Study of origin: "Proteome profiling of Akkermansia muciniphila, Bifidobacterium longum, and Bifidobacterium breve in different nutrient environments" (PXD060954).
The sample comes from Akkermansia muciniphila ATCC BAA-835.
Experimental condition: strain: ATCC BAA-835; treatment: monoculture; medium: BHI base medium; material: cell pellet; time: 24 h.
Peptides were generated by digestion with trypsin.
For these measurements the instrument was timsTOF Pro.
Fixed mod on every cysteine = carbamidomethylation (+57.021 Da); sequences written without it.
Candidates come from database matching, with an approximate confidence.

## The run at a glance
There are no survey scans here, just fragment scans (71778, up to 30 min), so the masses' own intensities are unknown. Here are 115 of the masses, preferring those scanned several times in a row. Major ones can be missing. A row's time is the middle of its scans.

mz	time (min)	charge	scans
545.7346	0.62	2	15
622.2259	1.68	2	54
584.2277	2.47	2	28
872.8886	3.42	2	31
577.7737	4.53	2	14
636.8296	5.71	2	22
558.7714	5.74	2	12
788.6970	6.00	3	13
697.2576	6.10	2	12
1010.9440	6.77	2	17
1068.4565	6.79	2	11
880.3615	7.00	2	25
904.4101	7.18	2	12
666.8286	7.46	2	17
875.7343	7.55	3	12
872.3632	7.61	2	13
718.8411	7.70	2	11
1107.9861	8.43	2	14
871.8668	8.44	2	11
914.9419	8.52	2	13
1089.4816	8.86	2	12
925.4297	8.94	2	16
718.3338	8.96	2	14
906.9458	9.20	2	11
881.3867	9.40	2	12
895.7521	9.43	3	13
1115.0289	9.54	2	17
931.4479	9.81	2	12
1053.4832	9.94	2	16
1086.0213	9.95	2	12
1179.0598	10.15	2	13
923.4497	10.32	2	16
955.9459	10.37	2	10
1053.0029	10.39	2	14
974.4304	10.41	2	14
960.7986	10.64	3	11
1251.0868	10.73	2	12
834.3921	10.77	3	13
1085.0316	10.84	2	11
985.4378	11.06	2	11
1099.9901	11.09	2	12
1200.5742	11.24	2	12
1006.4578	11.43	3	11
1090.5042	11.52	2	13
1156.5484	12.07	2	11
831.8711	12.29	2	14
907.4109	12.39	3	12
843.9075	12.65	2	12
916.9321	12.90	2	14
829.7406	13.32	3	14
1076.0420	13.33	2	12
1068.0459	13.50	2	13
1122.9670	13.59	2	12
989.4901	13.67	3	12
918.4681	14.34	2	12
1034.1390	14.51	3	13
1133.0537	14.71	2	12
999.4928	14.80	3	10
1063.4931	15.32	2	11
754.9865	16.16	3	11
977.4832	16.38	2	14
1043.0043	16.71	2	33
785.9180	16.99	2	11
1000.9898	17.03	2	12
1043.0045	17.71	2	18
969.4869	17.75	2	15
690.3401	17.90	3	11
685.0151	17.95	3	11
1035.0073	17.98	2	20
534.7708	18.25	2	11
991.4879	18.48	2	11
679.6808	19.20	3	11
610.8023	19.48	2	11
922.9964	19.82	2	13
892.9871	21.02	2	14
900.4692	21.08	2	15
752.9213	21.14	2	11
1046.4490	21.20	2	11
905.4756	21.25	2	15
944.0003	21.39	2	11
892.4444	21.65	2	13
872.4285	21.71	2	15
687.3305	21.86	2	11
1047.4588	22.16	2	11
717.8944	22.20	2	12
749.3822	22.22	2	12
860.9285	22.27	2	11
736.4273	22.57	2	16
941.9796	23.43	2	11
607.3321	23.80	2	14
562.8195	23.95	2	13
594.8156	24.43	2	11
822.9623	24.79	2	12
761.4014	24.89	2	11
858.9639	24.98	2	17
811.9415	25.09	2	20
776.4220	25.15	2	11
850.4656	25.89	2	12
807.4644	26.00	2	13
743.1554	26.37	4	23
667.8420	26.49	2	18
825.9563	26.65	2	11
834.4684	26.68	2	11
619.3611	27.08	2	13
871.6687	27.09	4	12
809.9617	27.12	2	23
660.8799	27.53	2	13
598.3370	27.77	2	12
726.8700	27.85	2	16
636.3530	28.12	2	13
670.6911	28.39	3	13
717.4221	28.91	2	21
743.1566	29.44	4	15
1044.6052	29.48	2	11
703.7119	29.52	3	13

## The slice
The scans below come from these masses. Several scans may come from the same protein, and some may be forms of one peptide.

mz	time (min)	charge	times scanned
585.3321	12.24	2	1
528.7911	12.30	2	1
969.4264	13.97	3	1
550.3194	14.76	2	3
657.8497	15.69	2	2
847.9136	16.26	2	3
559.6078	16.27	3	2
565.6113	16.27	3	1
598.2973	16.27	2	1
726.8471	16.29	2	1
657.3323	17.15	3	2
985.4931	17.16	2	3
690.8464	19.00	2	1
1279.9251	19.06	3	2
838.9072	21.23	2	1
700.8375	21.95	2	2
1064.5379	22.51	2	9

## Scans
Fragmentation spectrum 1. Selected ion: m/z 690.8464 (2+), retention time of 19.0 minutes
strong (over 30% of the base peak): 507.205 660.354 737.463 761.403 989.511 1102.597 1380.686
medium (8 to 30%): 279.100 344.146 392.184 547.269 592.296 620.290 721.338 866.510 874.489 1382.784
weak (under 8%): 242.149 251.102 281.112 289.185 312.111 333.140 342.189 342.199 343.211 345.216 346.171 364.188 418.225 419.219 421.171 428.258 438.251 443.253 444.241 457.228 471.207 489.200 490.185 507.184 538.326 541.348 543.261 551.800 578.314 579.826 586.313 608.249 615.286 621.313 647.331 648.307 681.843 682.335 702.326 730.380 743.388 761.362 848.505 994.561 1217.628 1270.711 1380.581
Best candidate: YDLDITLEEAAK
Conf.: 99%
Next best: none found
Peaks accounted for:
  251.102 a2
  279.100 b2
  289.185 y3
  342.199 int LDI
  344.146 int DLD
  364.188 a3
  392.184 b3
  418.225 y4
  457.228 int DLDI
  489.200 b4-H2O
  507.205 b4
  547.269 y5
  551.800 y10 2+
  592.296 a5
  620.290 b5
  660.354 y6
  681.843 p-H2O 2+
  682.335 p-NH3 2+
  721.338 b6
  743.388 y7-H2O
  761.403 y7
  874.489 y8
  989.511 y9
  1102.597 y10
  1217.628 y11
  1380.686 p

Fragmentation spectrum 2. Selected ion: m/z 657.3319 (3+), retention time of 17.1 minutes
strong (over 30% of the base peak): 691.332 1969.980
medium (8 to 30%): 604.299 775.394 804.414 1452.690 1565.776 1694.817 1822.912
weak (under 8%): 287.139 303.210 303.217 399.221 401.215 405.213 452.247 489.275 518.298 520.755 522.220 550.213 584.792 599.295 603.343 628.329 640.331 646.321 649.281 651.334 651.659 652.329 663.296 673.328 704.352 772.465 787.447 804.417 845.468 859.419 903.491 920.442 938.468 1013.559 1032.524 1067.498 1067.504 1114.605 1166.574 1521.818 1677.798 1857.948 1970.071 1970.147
Best candidate: FKELGEAYEVLSDADKR
Conf.: 99%
Next best: none found
Peaks accounted for:
  303.217 y2
  401.215 y3-NH3
  405.213 b3
  452.247 y8 2+
  489.275 y4
  518.298 b4
  604.299 y5
  640.331 b11 2+
  651.334 p-H2O 3+
  651.659 p-NH3 3+
  673.328 y6-H2O
  691.332 y6
  704.352 b6
  775.394 b7
  804.417 y7
  903.491 y8
  920.442 b8-H2O
  938.468 b8
  1032.524 y9
  1067.504 b9
  1166.574 b10
  1452.690 y13
  1565.776 y14
  1677.798 y15-NH3
  1694.817 y15
  1822.912 y16
  1969.980 p
Likely co-fragmented peptide: VTTPEAISIVER, 2+, precursor 657.86. Ions: b4 399.221, y5 603.343, y9 1013.559, y10 1114.605

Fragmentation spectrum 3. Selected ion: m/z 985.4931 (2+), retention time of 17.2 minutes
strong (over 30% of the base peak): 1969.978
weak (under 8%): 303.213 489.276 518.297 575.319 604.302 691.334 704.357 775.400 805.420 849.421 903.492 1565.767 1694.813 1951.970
The same neutral mass as scan 2, at another charge and at about the same time. Recurring here: scan 2's b7, y2, y4, y5, y6, y8, y14 and y15.
Best candidate: FKELGEAYEVLSDADKR
Conf.: 99%
Next best: none found
Peaks accounted for:
  303.213 y2
  489.276 y4
  518.297 b4
  575.319 b5
  604.302 y5
  691.334 y6
  704.357 b6
  775.400 b7
  903.492 y8
  1565.767 y14
  1694.813 y15
  1969.978 p

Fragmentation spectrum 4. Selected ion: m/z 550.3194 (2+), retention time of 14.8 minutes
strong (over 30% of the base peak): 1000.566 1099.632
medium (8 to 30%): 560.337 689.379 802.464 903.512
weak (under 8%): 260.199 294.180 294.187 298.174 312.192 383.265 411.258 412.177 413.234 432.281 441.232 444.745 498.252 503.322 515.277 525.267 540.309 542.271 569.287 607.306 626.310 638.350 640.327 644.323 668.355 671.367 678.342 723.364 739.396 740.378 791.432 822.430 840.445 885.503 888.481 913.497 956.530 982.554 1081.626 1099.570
Best candidate: VPTLEGAATIK
Conf.: 99%
Next best: none found
Peaks accounted for:
  260.199 y2
  294.180 int PTL-H2O
  298.174 b3
  312.192 int PTL
  383.265 a4
  411.258 b4
  432.281 y4
  441.232 int PTLE
  498.252 int PTLEG
  503.322 y5
  540.309 b5
  560.337 y6
  569.287 int PTLEGA
  668.355 b7
  671.367 y7-H2O
  689.379 y7
  739.396 b8
  802.464 y8
  822.430 b9-H2O
  840.445 b9
  885.503 y9-H2O
  903.512 y9
  982.554 y10-H2O
  1000.566 y10
  1099.632 p

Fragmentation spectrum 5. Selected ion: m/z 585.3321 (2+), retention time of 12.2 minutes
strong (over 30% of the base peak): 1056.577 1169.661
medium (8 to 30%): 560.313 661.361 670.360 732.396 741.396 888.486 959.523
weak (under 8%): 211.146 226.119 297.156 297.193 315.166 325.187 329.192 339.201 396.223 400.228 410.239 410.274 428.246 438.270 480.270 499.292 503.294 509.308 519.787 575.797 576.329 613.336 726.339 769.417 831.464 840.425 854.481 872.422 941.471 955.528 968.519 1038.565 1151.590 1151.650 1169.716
Best candidate: IPAGVATGSQLR
Conf.: 99%
Next best: none found
Peaks accounted for:
  211.146 b2
  226.119 int PAG
  325.187 int PAGV
  339.201 b4
  396.223 int PAGVA
  410.274 a5
  438.270 b5
  480.270 y10 2+
  503.294 y4
  509.308 b6
  519.787 y11-H2O 2+
  560.313 y5
  576.329 p-H2O 2+
  661.361 y6
  732.396 y7
  831.464 y8
  888.486 y9
  959.523 y10
  1038.565 y11-H2O
  1056.577 y11
  1169.661 p
Likely co-fragmented peptide: NVTIAGNVAPGR, 2+, precursor 584.83. Ions: b3 315.166, y3 329.192, y4 400.228, b4 428.246, y6 613.336, y7 670.360, y8 741.396, b8 769.417, y9 854.481, y10 955.528

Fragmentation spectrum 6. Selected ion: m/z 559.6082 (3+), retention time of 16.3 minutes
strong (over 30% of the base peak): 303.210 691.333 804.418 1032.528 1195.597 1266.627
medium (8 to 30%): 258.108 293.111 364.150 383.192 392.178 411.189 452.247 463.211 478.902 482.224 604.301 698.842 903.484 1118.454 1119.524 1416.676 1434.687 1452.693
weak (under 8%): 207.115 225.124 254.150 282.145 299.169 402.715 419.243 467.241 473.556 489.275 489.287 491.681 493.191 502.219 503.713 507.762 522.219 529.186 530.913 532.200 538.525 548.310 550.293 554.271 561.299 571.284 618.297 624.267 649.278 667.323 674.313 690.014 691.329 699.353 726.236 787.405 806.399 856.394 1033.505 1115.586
Relative to scan 3, the neutral mass is about 293.17 Da lighter. The peaks in common include that scan's y2, y4, y5, y6 and y8. Moved by the same mass: that scan's b4 to 225.124 (b2 here), b5 to 282.145 (b3 here), b6 to 411.189 (b4 here), b7 to 482.224 (b5 here).
Best candidate: (-18.01)-ELGEAYEVLSDADKR
Conf.: 75%
Next best: none found
Peaks accounted for:
  207.115 b2-H2O
  225.124 b2
  254.150 a3
  258.108 int GEA
  282.145 b3
  293.111 int YE
  303.210 y2
  364.150 int EAY
  383.192 a4
  392.178 int YEV
  402.715 y7 2+
  411.189 b4
  452.247 y8 2+
  482.224 b5
  489.275 y4
  493.191 int EAYE
  507.762 y9-H2O 2+
  604.301 y5
  674.313 y6-NH3
  691.333 y6
  787.405 y7-NH3
  804.418 y7
  903.484 y8
  1032.528 y9
  1195.597 y10
  1266.627 y11
  1434.687 y13-H2O
  1452.693 y13

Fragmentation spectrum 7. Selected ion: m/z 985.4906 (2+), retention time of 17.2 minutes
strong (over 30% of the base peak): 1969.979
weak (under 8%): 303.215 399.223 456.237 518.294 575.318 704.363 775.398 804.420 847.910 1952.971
The same precursor as scan 3 and at about the same time. Shared peaks include that scan's b4, b5, b6, b7 and y2.
Best candidate: FKELGEAYEVLSDADKR
Conf.: 90%
Next best: none found
Peaks accounted for:
  303.215 y2
  518.294 b4
  575.318 b5
  704.363 b6
  775.398 b7
  804.420 y7
  847.910 y15 2+
  1969.979 p

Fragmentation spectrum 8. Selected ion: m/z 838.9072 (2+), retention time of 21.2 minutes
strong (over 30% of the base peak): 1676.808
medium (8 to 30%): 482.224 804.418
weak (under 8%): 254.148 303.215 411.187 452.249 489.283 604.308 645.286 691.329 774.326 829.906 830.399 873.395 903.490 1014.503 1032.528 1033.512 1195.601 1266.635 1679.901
Relative to scan 7, the neutral mass is about 293.17 Da lighter. The peaks in common include scan 7's y2 and y7. Moved by the same mass: scan 7's b6 to 411.187 (b4 here), b7 to 482.224 (b5 here).
Best candidate: (-18.01)-ELGEAYEVLSDADKR
Conf.: 75%
Next best: none found
Peaks accounted for:
  254.148 a3
  303.215 y2
  411.187 b4
  452.249 y8 2+
  482.224 b5
  489.283 y4
  604.308 y5
  645.286 b6
  691.329 y6
  774.326 b7
  804.418 y7
  829.906 p-H2O 2+
  830.399 p-NH3 2+
  873.395 b8
  903.490 y8
  1014.503 y9-H2O
  1032.528 y9
  1195.601 y10
  1266.635 y11
  1676.808 p

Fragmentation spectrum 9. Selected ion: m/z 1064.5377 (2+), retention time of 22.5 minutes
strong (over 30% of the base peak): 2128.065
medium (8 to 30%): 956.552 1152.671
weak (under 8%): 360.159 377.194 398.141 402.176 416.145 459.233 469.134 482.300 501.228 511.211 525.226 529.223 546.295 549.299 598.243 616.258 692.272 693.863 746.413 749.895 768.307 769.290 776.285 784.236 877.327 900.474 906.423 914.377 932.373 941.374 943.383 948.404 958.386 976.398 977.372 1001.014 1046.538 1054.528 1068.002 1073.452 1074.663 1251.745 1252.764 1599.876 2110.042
Best candidate: EGNDLSCTVPVPLSLAVSGGR
Conf.: 99%
Next best: none found
Peaks accounted for:
  416.145 b4
  501.228 a5
  511.211 b5-H2O
  529.223 b5
  546.295 y6
  598.243 b6-H2O
  616.258 b6
  746.413 y8
  776.285 b7
  877.327 b8
  948.404 a9
  956.552 y10
  958.386 b9-H2O
  976.398 b9
  1073.452 b10
  1152.671 y12
  1251.745 y13
  2128.065 p

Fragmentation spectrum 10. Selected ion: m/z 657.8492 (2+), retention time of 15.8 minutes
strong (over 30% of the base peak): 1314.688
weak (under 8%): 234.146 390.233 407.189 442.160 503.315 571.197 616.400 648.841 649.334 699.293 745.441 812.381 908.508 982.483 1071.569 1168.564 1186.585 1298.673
Best candidate: KDYYEILGVSK
Conf.: 99%
Next best: none found
Peaks accounted for:
  234.146 y2
  390.233 y4
  407.189 b3
  442.160 int DYY
  503.315 y5
  571.197 int DYYE
  616.400 y6
  648.841 p-H2O 2+
  649.334 p-NH3 2+
  699.293 b5
  745.441 y7
  812.381 b6
  908.508 y8
  982.483 b8
  1071.569 y9
  1168.564 b10
  1186.585 y10
  1314.688 p

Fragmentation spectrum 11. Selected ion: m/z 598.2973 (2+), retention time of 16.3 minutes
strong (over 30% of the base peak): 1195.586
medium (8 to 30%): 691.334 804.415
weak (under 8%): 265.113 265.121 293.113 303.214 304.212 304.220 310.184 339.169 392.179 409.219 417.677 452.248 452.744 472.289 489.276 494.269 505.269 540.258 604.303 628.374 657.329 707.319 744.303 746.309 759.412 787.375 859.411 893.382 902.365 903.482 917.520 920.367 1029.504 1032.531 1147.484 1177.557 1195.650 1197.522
Relative to scan 3, the neutral mass is about 774.39 Da lighter. Shared peaks include scan 3's y2, y4, y5, y6 and y8.
Best candidate: YEVLSDADKR
Conf.: 99%
Next best: none found
Peaks accounted for:
  265.121 a2
  293.113 b2
  303.214 y2
  392.179 b3
  452.248 y8 2+
  489.276 y4
  505.269 b4
  604.303 y5
  691.334 y6
  707.319 b6
  804.415 y7
  893.382 b8
  903.482 y8
  1032.531 y9
  1195.586 p

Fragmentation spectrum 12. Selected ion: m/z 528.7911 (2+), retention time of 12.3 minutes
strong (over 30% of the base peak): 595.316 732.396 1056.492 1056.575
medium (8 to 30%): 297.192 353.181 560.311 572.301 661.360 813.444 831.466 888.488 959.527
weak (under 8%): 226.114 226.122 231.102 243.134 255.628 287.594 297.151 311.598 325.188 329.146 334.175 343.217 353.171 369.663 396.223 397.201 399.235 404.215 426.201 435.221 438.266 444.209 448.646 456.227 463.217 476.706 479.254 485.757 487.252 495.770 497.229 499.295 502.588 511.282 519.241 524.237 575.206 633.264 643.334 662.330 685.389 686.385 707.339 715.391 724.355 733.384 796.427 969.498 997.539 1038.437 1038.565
Compared with scan 5, this peptide measures about 113.08 Da lighter. Shared peaks include that scan's y5, y6, y7, y8, y9 and y10. Moved by the same mass: that scan's b4 to 226.122 (b3 here), b5 to 325.188 (b4 here), b6 to 396.223 (b5 here).
Best candidate: PAGVATGSQLR
Conf.: 99%
Next best: none found
Peaks accounted for:
  226.122 b3
  297.192 a4
  325.188 b4
  396.223 b5
  399.235 y3-NH3
  479.254 b6-H2O
  560.311 y5
  661.360 y6
  732.396 y7
  831.466 y8
  888.488 y9
  959.527 y10
  1056.575 p

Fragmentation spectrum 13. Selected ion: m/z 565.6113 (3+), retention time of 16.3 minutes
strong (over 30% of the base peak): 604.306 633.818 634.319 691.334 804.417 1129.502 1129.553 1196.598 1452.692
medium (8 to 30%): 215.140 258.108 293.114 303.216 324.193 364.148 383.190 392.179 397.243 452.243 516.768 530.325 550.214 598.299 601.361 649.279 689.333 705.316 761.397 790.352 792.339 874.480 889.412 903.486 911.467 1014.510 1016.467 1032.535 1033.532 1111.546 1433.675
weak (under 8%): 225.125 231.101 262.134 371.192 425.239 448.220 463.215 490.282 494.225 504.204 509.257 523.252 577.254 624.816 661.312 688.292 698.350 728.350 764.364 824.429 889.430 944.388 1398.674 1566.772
Relative to scan 3, this peptide measures about 275.16 Da lighter. The peaks in common include that scan's y2, y5, y6 and y8.
Best candidate: ELGEAYEVLSDADKR
Conf.: 99%
Next best: none found
Peaks accounted for:
  215.140 a2
  225.125 b2-H2O
  258.108 int GEA
  293.114 int YE
  303.216 y2
  364.148 int EAY
  371.192 int LGEA
  392.179 int YEV
  452.243 y8 2+
  463.215 int AYEV
  516.768 y9 2+
  598.299 y10 2+
  604.306 y5
  624.816 y11-H2O 2+
  633.818 y11 2+
  634.319 y11 2+ M+1
  689.333 y12-H2O 2+
  691.334 y6
  792.339 b7
  804.417 y7
  903.486 y8
  1014.510 y9-H2O
  1032.535 y9
  1452.692 y13

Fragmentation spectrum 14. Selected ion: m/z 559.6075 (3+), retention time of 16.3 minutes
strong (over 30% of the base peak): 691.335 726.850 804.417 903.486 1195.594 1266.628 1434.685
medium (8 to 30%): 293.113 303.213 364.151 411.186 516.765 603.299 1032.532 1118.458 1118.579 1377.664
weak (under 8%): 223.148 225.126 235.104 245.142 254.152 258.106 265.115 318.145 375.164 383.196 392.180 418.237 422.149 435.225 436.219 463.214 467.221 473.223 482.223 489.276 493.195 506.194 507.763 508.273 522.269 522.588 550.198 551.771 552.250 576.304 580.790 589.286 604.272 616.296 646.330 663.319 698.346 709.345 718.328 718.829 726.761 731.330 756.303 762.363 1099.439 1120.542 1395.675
Against scan 13, the neutral mass is about 18.01 Da lighter. Shared peaks include that scan's y2, y6, y7, y8, y9 and y9 2+.
Best candidate: (-18.01)-ELGEAYEVLSDADKR
Conf.: 75%
Next best: none found
Peaks accounted for:
  225.126 b2
  245.142 y4 2+
  254.152 a3
  258.106 int GEA
  265.115 int YE-CO
  293.113 int YE
  303.213 y2
  364.151 int EAY
  392.180 int YEV
  411.186 b4
  418.237 y3
  463.214 int AYEV
  482.223 b5
  489.276 y4
  493.195 int EAYE
  507.763 y9-H2O 2+
  516.765 y9 2+
  691.335 y6
  698.346 y12 2+
  718.328 y13-NH3 2+
  718.829 y13-NH3 2+ M+1
  726.850 y13 2+
  804.417 y7
  903.486 y8
  1032.532 y9
  1195.594 y10
  1266.628 y11
  1377.664 y12-H2O
  1395.675 y12
  1434.685 y13-H2O

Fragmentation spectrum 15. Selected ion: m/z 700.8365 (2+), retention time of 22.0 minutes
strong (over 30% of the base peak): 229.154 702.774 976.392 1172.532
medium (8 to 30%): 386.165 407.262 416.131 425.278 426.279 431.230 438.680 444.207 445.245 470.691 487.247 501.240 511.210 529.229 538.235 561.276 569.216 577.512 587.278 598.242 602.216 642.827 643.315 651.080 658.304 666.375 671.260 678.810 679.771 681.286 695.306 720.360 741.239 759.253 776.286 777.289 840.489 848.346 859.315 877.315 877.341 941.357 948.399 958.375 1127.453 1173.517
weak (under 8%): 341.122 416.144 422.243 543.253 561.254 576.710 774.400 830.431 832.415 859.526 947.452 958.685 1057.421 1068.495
Relative to scan 9, this peptide measures about 727.40 Da lighter. Recurring here: that scan's b4, b5, b7 and b8. Moved by the same mass: that scan's y10 to 229.154 (y2 here), y12 to 425.278 (y4 here).
Best candidate: EGNDLSCTVPVPL
Conf.: 99%
Next best: none found
Peaks accounted for:
  229.154 y2
  416.144 b4
  425.278 y4
  529.229 b5
  776.286 b7
  877.341 b8
  1172.532 b11

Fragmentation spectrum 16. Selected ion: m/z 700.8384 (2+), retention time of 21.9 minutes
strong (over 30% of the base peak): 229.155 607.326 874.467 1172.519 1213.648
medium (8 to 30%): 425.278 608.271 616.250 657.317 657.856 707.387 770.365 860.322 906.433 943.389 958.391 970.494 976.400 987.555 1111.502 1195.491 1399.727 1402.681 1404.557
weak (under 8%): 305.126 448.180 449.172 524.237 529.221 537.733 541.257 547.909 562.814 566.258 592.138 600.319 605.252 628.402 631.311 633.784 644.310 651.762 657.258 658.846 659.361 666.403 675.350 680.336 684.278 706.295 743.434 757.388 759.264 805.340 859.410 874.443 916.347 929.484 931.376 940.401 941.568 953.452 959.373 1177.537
The same precursor as scan 15 and at about the same time. Recurring here: that scan's b5, b11, y2 and y4.
Best candidate: EGNDLSCTVPVPL
Conf.: 65%
Next best: none found
Peaks accounted for:
  229.155 y2
  425.278 y4
  448.180 int SCTV
  529.221 b5
  616.250 b6
  759.264 b7-NH3
  860.322 b8-NH3
  958.391 b9-H2O
  959.373 b9-NH3
  976.400 b9
  1172.519 b11

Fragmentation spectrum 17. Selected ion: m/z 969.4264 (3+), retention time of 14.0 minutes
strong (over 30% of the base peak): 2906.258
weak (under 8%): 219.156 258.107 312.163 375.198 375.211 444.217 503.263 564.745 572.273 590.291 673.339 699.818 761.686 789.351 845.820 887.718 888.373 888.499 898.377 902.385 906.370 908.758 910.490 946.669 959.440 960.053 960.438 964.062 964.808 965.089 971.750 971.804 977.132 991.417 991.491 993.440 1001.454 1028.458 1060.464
Best candidate: FVQQSTCPTCHGTGEIISDPCPVCR
Conf.: 60%
Next best: none found
Peaks accounted for:
  375.198 b3
  503.263 b4
  572.273 b5-H2O
  590.291 b5
  673.339 b6-H2O
  902.385 b16 2+
  993.440 b18-H2O 2+
  1028.458 y18 2+
  2906.258 p

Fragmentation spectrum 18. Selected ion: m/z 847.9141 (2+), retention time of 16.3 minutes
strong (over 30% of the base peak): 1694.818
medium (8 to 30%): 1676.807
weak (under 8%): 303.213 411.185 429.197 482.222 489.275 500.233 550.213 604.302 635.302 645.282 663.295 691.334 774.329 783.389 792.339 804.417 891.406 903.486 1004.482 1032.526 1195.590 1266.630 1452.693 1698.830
The same neutral mass as scan 13, at another charge and at about the same time. The peaks in common include scan 13's b7, y2, y5, y6, y7, y8, y9 and y13.
Best candidate: ELGEAYEVLSDADKR
Conf.: 99%
Next best: none found
Peaks accounted for:
  303.213 y2
  411.185 b4-H2O
  429.197 b4
  482.222 b5-H2O
  489.275 y4
  500.233 b5
  604.302 y5
  635.302 a6
  645.282 b6-H2O
  663.295 b6
  691.334 y6
  774.329 b7-H2O
  783.389 y14 2+
  792.339 b7
  804.417 y7
  891.406 b8
  903.486 y8
  1004.482 b9
  1032.526 y9
  1195.590 y10
  1266.630 y11
  1452.693 y13
  1694.818 p

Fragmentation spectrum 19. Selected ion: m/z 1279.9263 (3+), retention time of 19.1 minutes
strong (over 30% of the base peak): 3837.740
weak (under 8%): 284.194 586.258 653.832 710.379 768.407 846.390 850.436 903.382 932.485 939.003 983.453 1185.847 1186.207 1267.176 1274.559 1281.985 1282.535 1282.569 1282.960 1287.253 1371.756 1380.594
Best candidate: GIITQQSGFFVQQSTCPTCHGTGEIISDPCPVCR
Conf.: 60%
Next best: none found
Peaks accounted for:
  284.194 b3
  710.379 b7-H2O
  903.382 y7
  932.485 b9
  3837.740 p

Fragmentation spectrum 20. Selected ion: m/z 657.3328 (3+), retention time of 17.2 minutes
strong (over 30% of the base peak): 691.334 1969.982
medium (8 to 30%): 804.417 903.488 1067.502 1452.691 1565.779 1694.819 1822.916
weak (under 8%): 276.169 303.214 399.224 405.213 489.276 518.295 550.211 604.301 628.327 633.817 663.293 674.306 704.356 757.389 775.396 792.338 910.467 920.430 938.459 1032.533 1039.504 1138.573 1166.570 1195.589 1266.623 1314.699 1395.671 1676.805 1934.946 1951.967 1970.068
The same precursor as scan 2 and at about the same time. Recurring here: scan 2's y6, y7, y8, y9, y13, y14, y15 and y16.
Best candidate: FKELGEAYEVLSDADKR
Conf.: 99%
Next best: none found
Peaks accounted for:
  276.169 b2
  303.214 y2
  405.213 b3
  489.276 y4
  518.295 b4
  604.301 y5
  633.817 y11 2+
  674.306 y6-NH3
  691.334 y6
  704.356 b6
  757.389 b7-H2O
  775.396 b7
  804.417 y7
  903.488 y8
  910.467 a8
  938.459 b8
  1032.533 y9
  1039.504 a9
  1067.502 b9
  1138.573 a10
  1166.570 b10
  1195.589 y10
  1266.623 y11
  1395.671 y12
  1452.691 y13
  1565.779 y14
  1676.805 y15-H2O
  1694.819 y15
  1822.916 y16
  1969.982 p

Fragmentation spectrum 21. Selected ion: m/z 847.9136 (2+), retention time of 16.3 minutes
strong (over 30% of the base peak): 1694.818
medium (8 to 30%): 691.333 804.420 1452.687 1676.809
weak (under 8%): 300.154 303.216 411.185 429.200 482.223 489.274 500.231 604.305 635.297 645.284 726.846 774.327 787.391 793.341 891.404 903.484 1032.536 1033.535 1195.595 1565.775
The same neutral mass as scan 13, in a different charge state and at about the same time. Recurring here: scan 13's y2, y5, y6, y7, y8, y9 and y13.
Best candidate: ELGEAYEVLSDADKR
Conf.: 99%
Next best: none found
Peaks accounted for:
  300.154 b3
  303.216 y2
  411.185 b4-H2O
  429.200 b4
  482.223 b5-H2O
  489.274 y4
  500.231 b5
  604.305 y5
  645.284 b6-H2O
  691.333 y6
  726.846 y13 2+
  774.327 b7-H2O
  787.391 y7-NH3
  804.420 y7
  891.404 b8
  903.484 y8
  1032.536 y9
  1195.595 y10
  1452.687 y13
  1565.775 y14
  1694.818 p

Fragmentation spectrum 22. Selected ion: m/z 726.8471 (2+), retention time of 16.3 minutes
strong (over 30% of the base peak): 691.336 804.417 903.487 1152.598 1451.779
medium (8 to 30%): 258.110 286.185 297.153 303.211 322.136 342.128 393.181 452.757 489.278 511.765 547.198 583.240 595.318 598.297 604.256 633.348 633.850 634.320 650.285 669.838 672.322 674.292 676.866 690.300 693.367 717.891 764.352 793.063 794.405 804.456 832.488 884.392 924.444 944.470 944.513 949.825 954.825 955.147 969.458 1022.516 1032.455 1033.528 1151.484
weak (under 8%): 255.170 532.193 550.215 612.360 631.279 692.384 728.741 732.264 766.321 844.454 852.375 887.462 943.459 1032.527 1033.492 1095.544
Against scan 13, the neutral mass is about 242.13 Da lighter. Shared peaks include scan 13's y2, y6, y7, y8, y9 and y10 2+. Moved by the same mass: scan 13's b7 to 550.215 (b5 here).
Best candidate: GEAYEVLSDADKR
Conf.: 99%
Next best: none found
Peaks accounted for:
  258.110 b3
  286.185 y2-NH3
  303.211 y2
  489.278 y4
  550.215 b5
  598.297 y10 2+
  631.279 b6-H2O
  691.336 y6
  804.417 y7
  903.487 y8
  1032.527 y9

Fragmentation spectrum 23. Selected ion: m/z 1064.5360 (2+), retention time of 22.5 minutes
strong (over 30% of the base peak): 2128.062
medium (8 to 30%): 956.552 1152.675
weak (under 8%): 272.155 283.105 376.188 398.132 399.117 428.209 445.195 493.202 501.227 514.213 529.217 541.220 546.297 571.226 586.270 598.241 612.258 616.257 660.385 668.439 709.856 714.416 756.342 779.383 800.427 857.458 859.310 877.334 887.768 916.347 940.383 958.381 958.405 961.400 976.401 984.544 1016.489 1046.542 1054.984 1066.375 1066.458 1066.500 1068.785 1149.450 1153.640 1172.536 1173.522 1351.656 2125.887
The same precursor as scan 9 and at about the same time. Recurring here: scan 9's b5, b6, b8, b9, y6, y10 and y12.
Best candidate: EGNDLSCTVPVPLSLAVSGGR
Conf.: 90%
Next best: none found
Peaks accounted for:
  283.105 b3-H2O
  376.188 y4
  398.132 b4-H2O
  399.117 b4-NH3
  501.227 a5
  529.217 b5
  546.297 y6
  598.241 b6-H2O
  616.257 b6
  800.427 y16 2+
  859.310 b8-H2O
  877.334 b8
  956.552 y10
  958.405 b9-H2O
  976.401 b9
  1152.675 y12
  1172.536 b11
  2128.062 p

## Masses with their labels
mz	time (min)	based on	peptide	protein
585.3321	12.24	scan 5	IPAGVATGSQLR	dnaJ
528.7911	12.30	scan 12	PAGVATGSQLR	dnaJ
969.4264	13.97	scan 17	FVQQSTCPTCHGTGEIISDPCPVCR (uncertain)	dnaJ, if the peptide is right
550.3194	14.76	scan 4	VPTLEGAATIK	dnaJ
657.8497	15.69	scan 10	KDYYEILGVSK	dnaJ
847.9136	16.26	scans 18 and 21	ELGEAYEVLSDADKR	dnaJ
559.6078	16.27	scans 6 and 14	(-18.01)-ELGEAYEVLSDADKR (uncertain)	dnaJ, if the peptide is right
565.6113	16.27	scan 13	ELGEAYEVLSDADKR	dnaJ
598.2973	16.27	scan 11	YEVLSDADKR	dnaJ
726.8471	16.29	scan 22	GEAYEVLSDADKR	dnaJ
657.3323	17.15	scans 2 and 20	FKELGEAYEVLSDADKR	dnaJ
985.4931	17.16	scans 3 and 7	FKELGEAYEVLSDADKR	dnaJ
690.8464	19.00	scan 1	YDLDITLEEAAK	dnaJ
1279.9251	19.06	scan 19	GIITQQSGFFVQQSTCPTCHGTGEIISDPCPVCR (uncertain)	dnaJ, if the peptide is right
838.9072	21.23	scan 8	(-18.01)-ELGEAYEVLSDADKR (uncertain)	dnaJ, if the peptide is right
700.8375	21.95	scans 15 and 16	EGNDLSCTVPVPL	dnaJ
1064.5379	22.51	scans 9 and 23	EGNDLSCTVPVPLSLAVSGGR	dnaJ

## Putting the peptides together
- Scans 1, 2, 3, 4, 5, 7, 9, 10, 11, 12, 13, 15, 18, 20, 21, 22 and 23: 11 peptides of Chaperone protein DnaJ (dnaJ, B2UL09). These scans cover residues 4-14, 47-63, 132-143, 230-241, 273-293 and 296-306 of its 385 residues. Scans 6, 8, 14, 16, 17 and 19 may belong here too.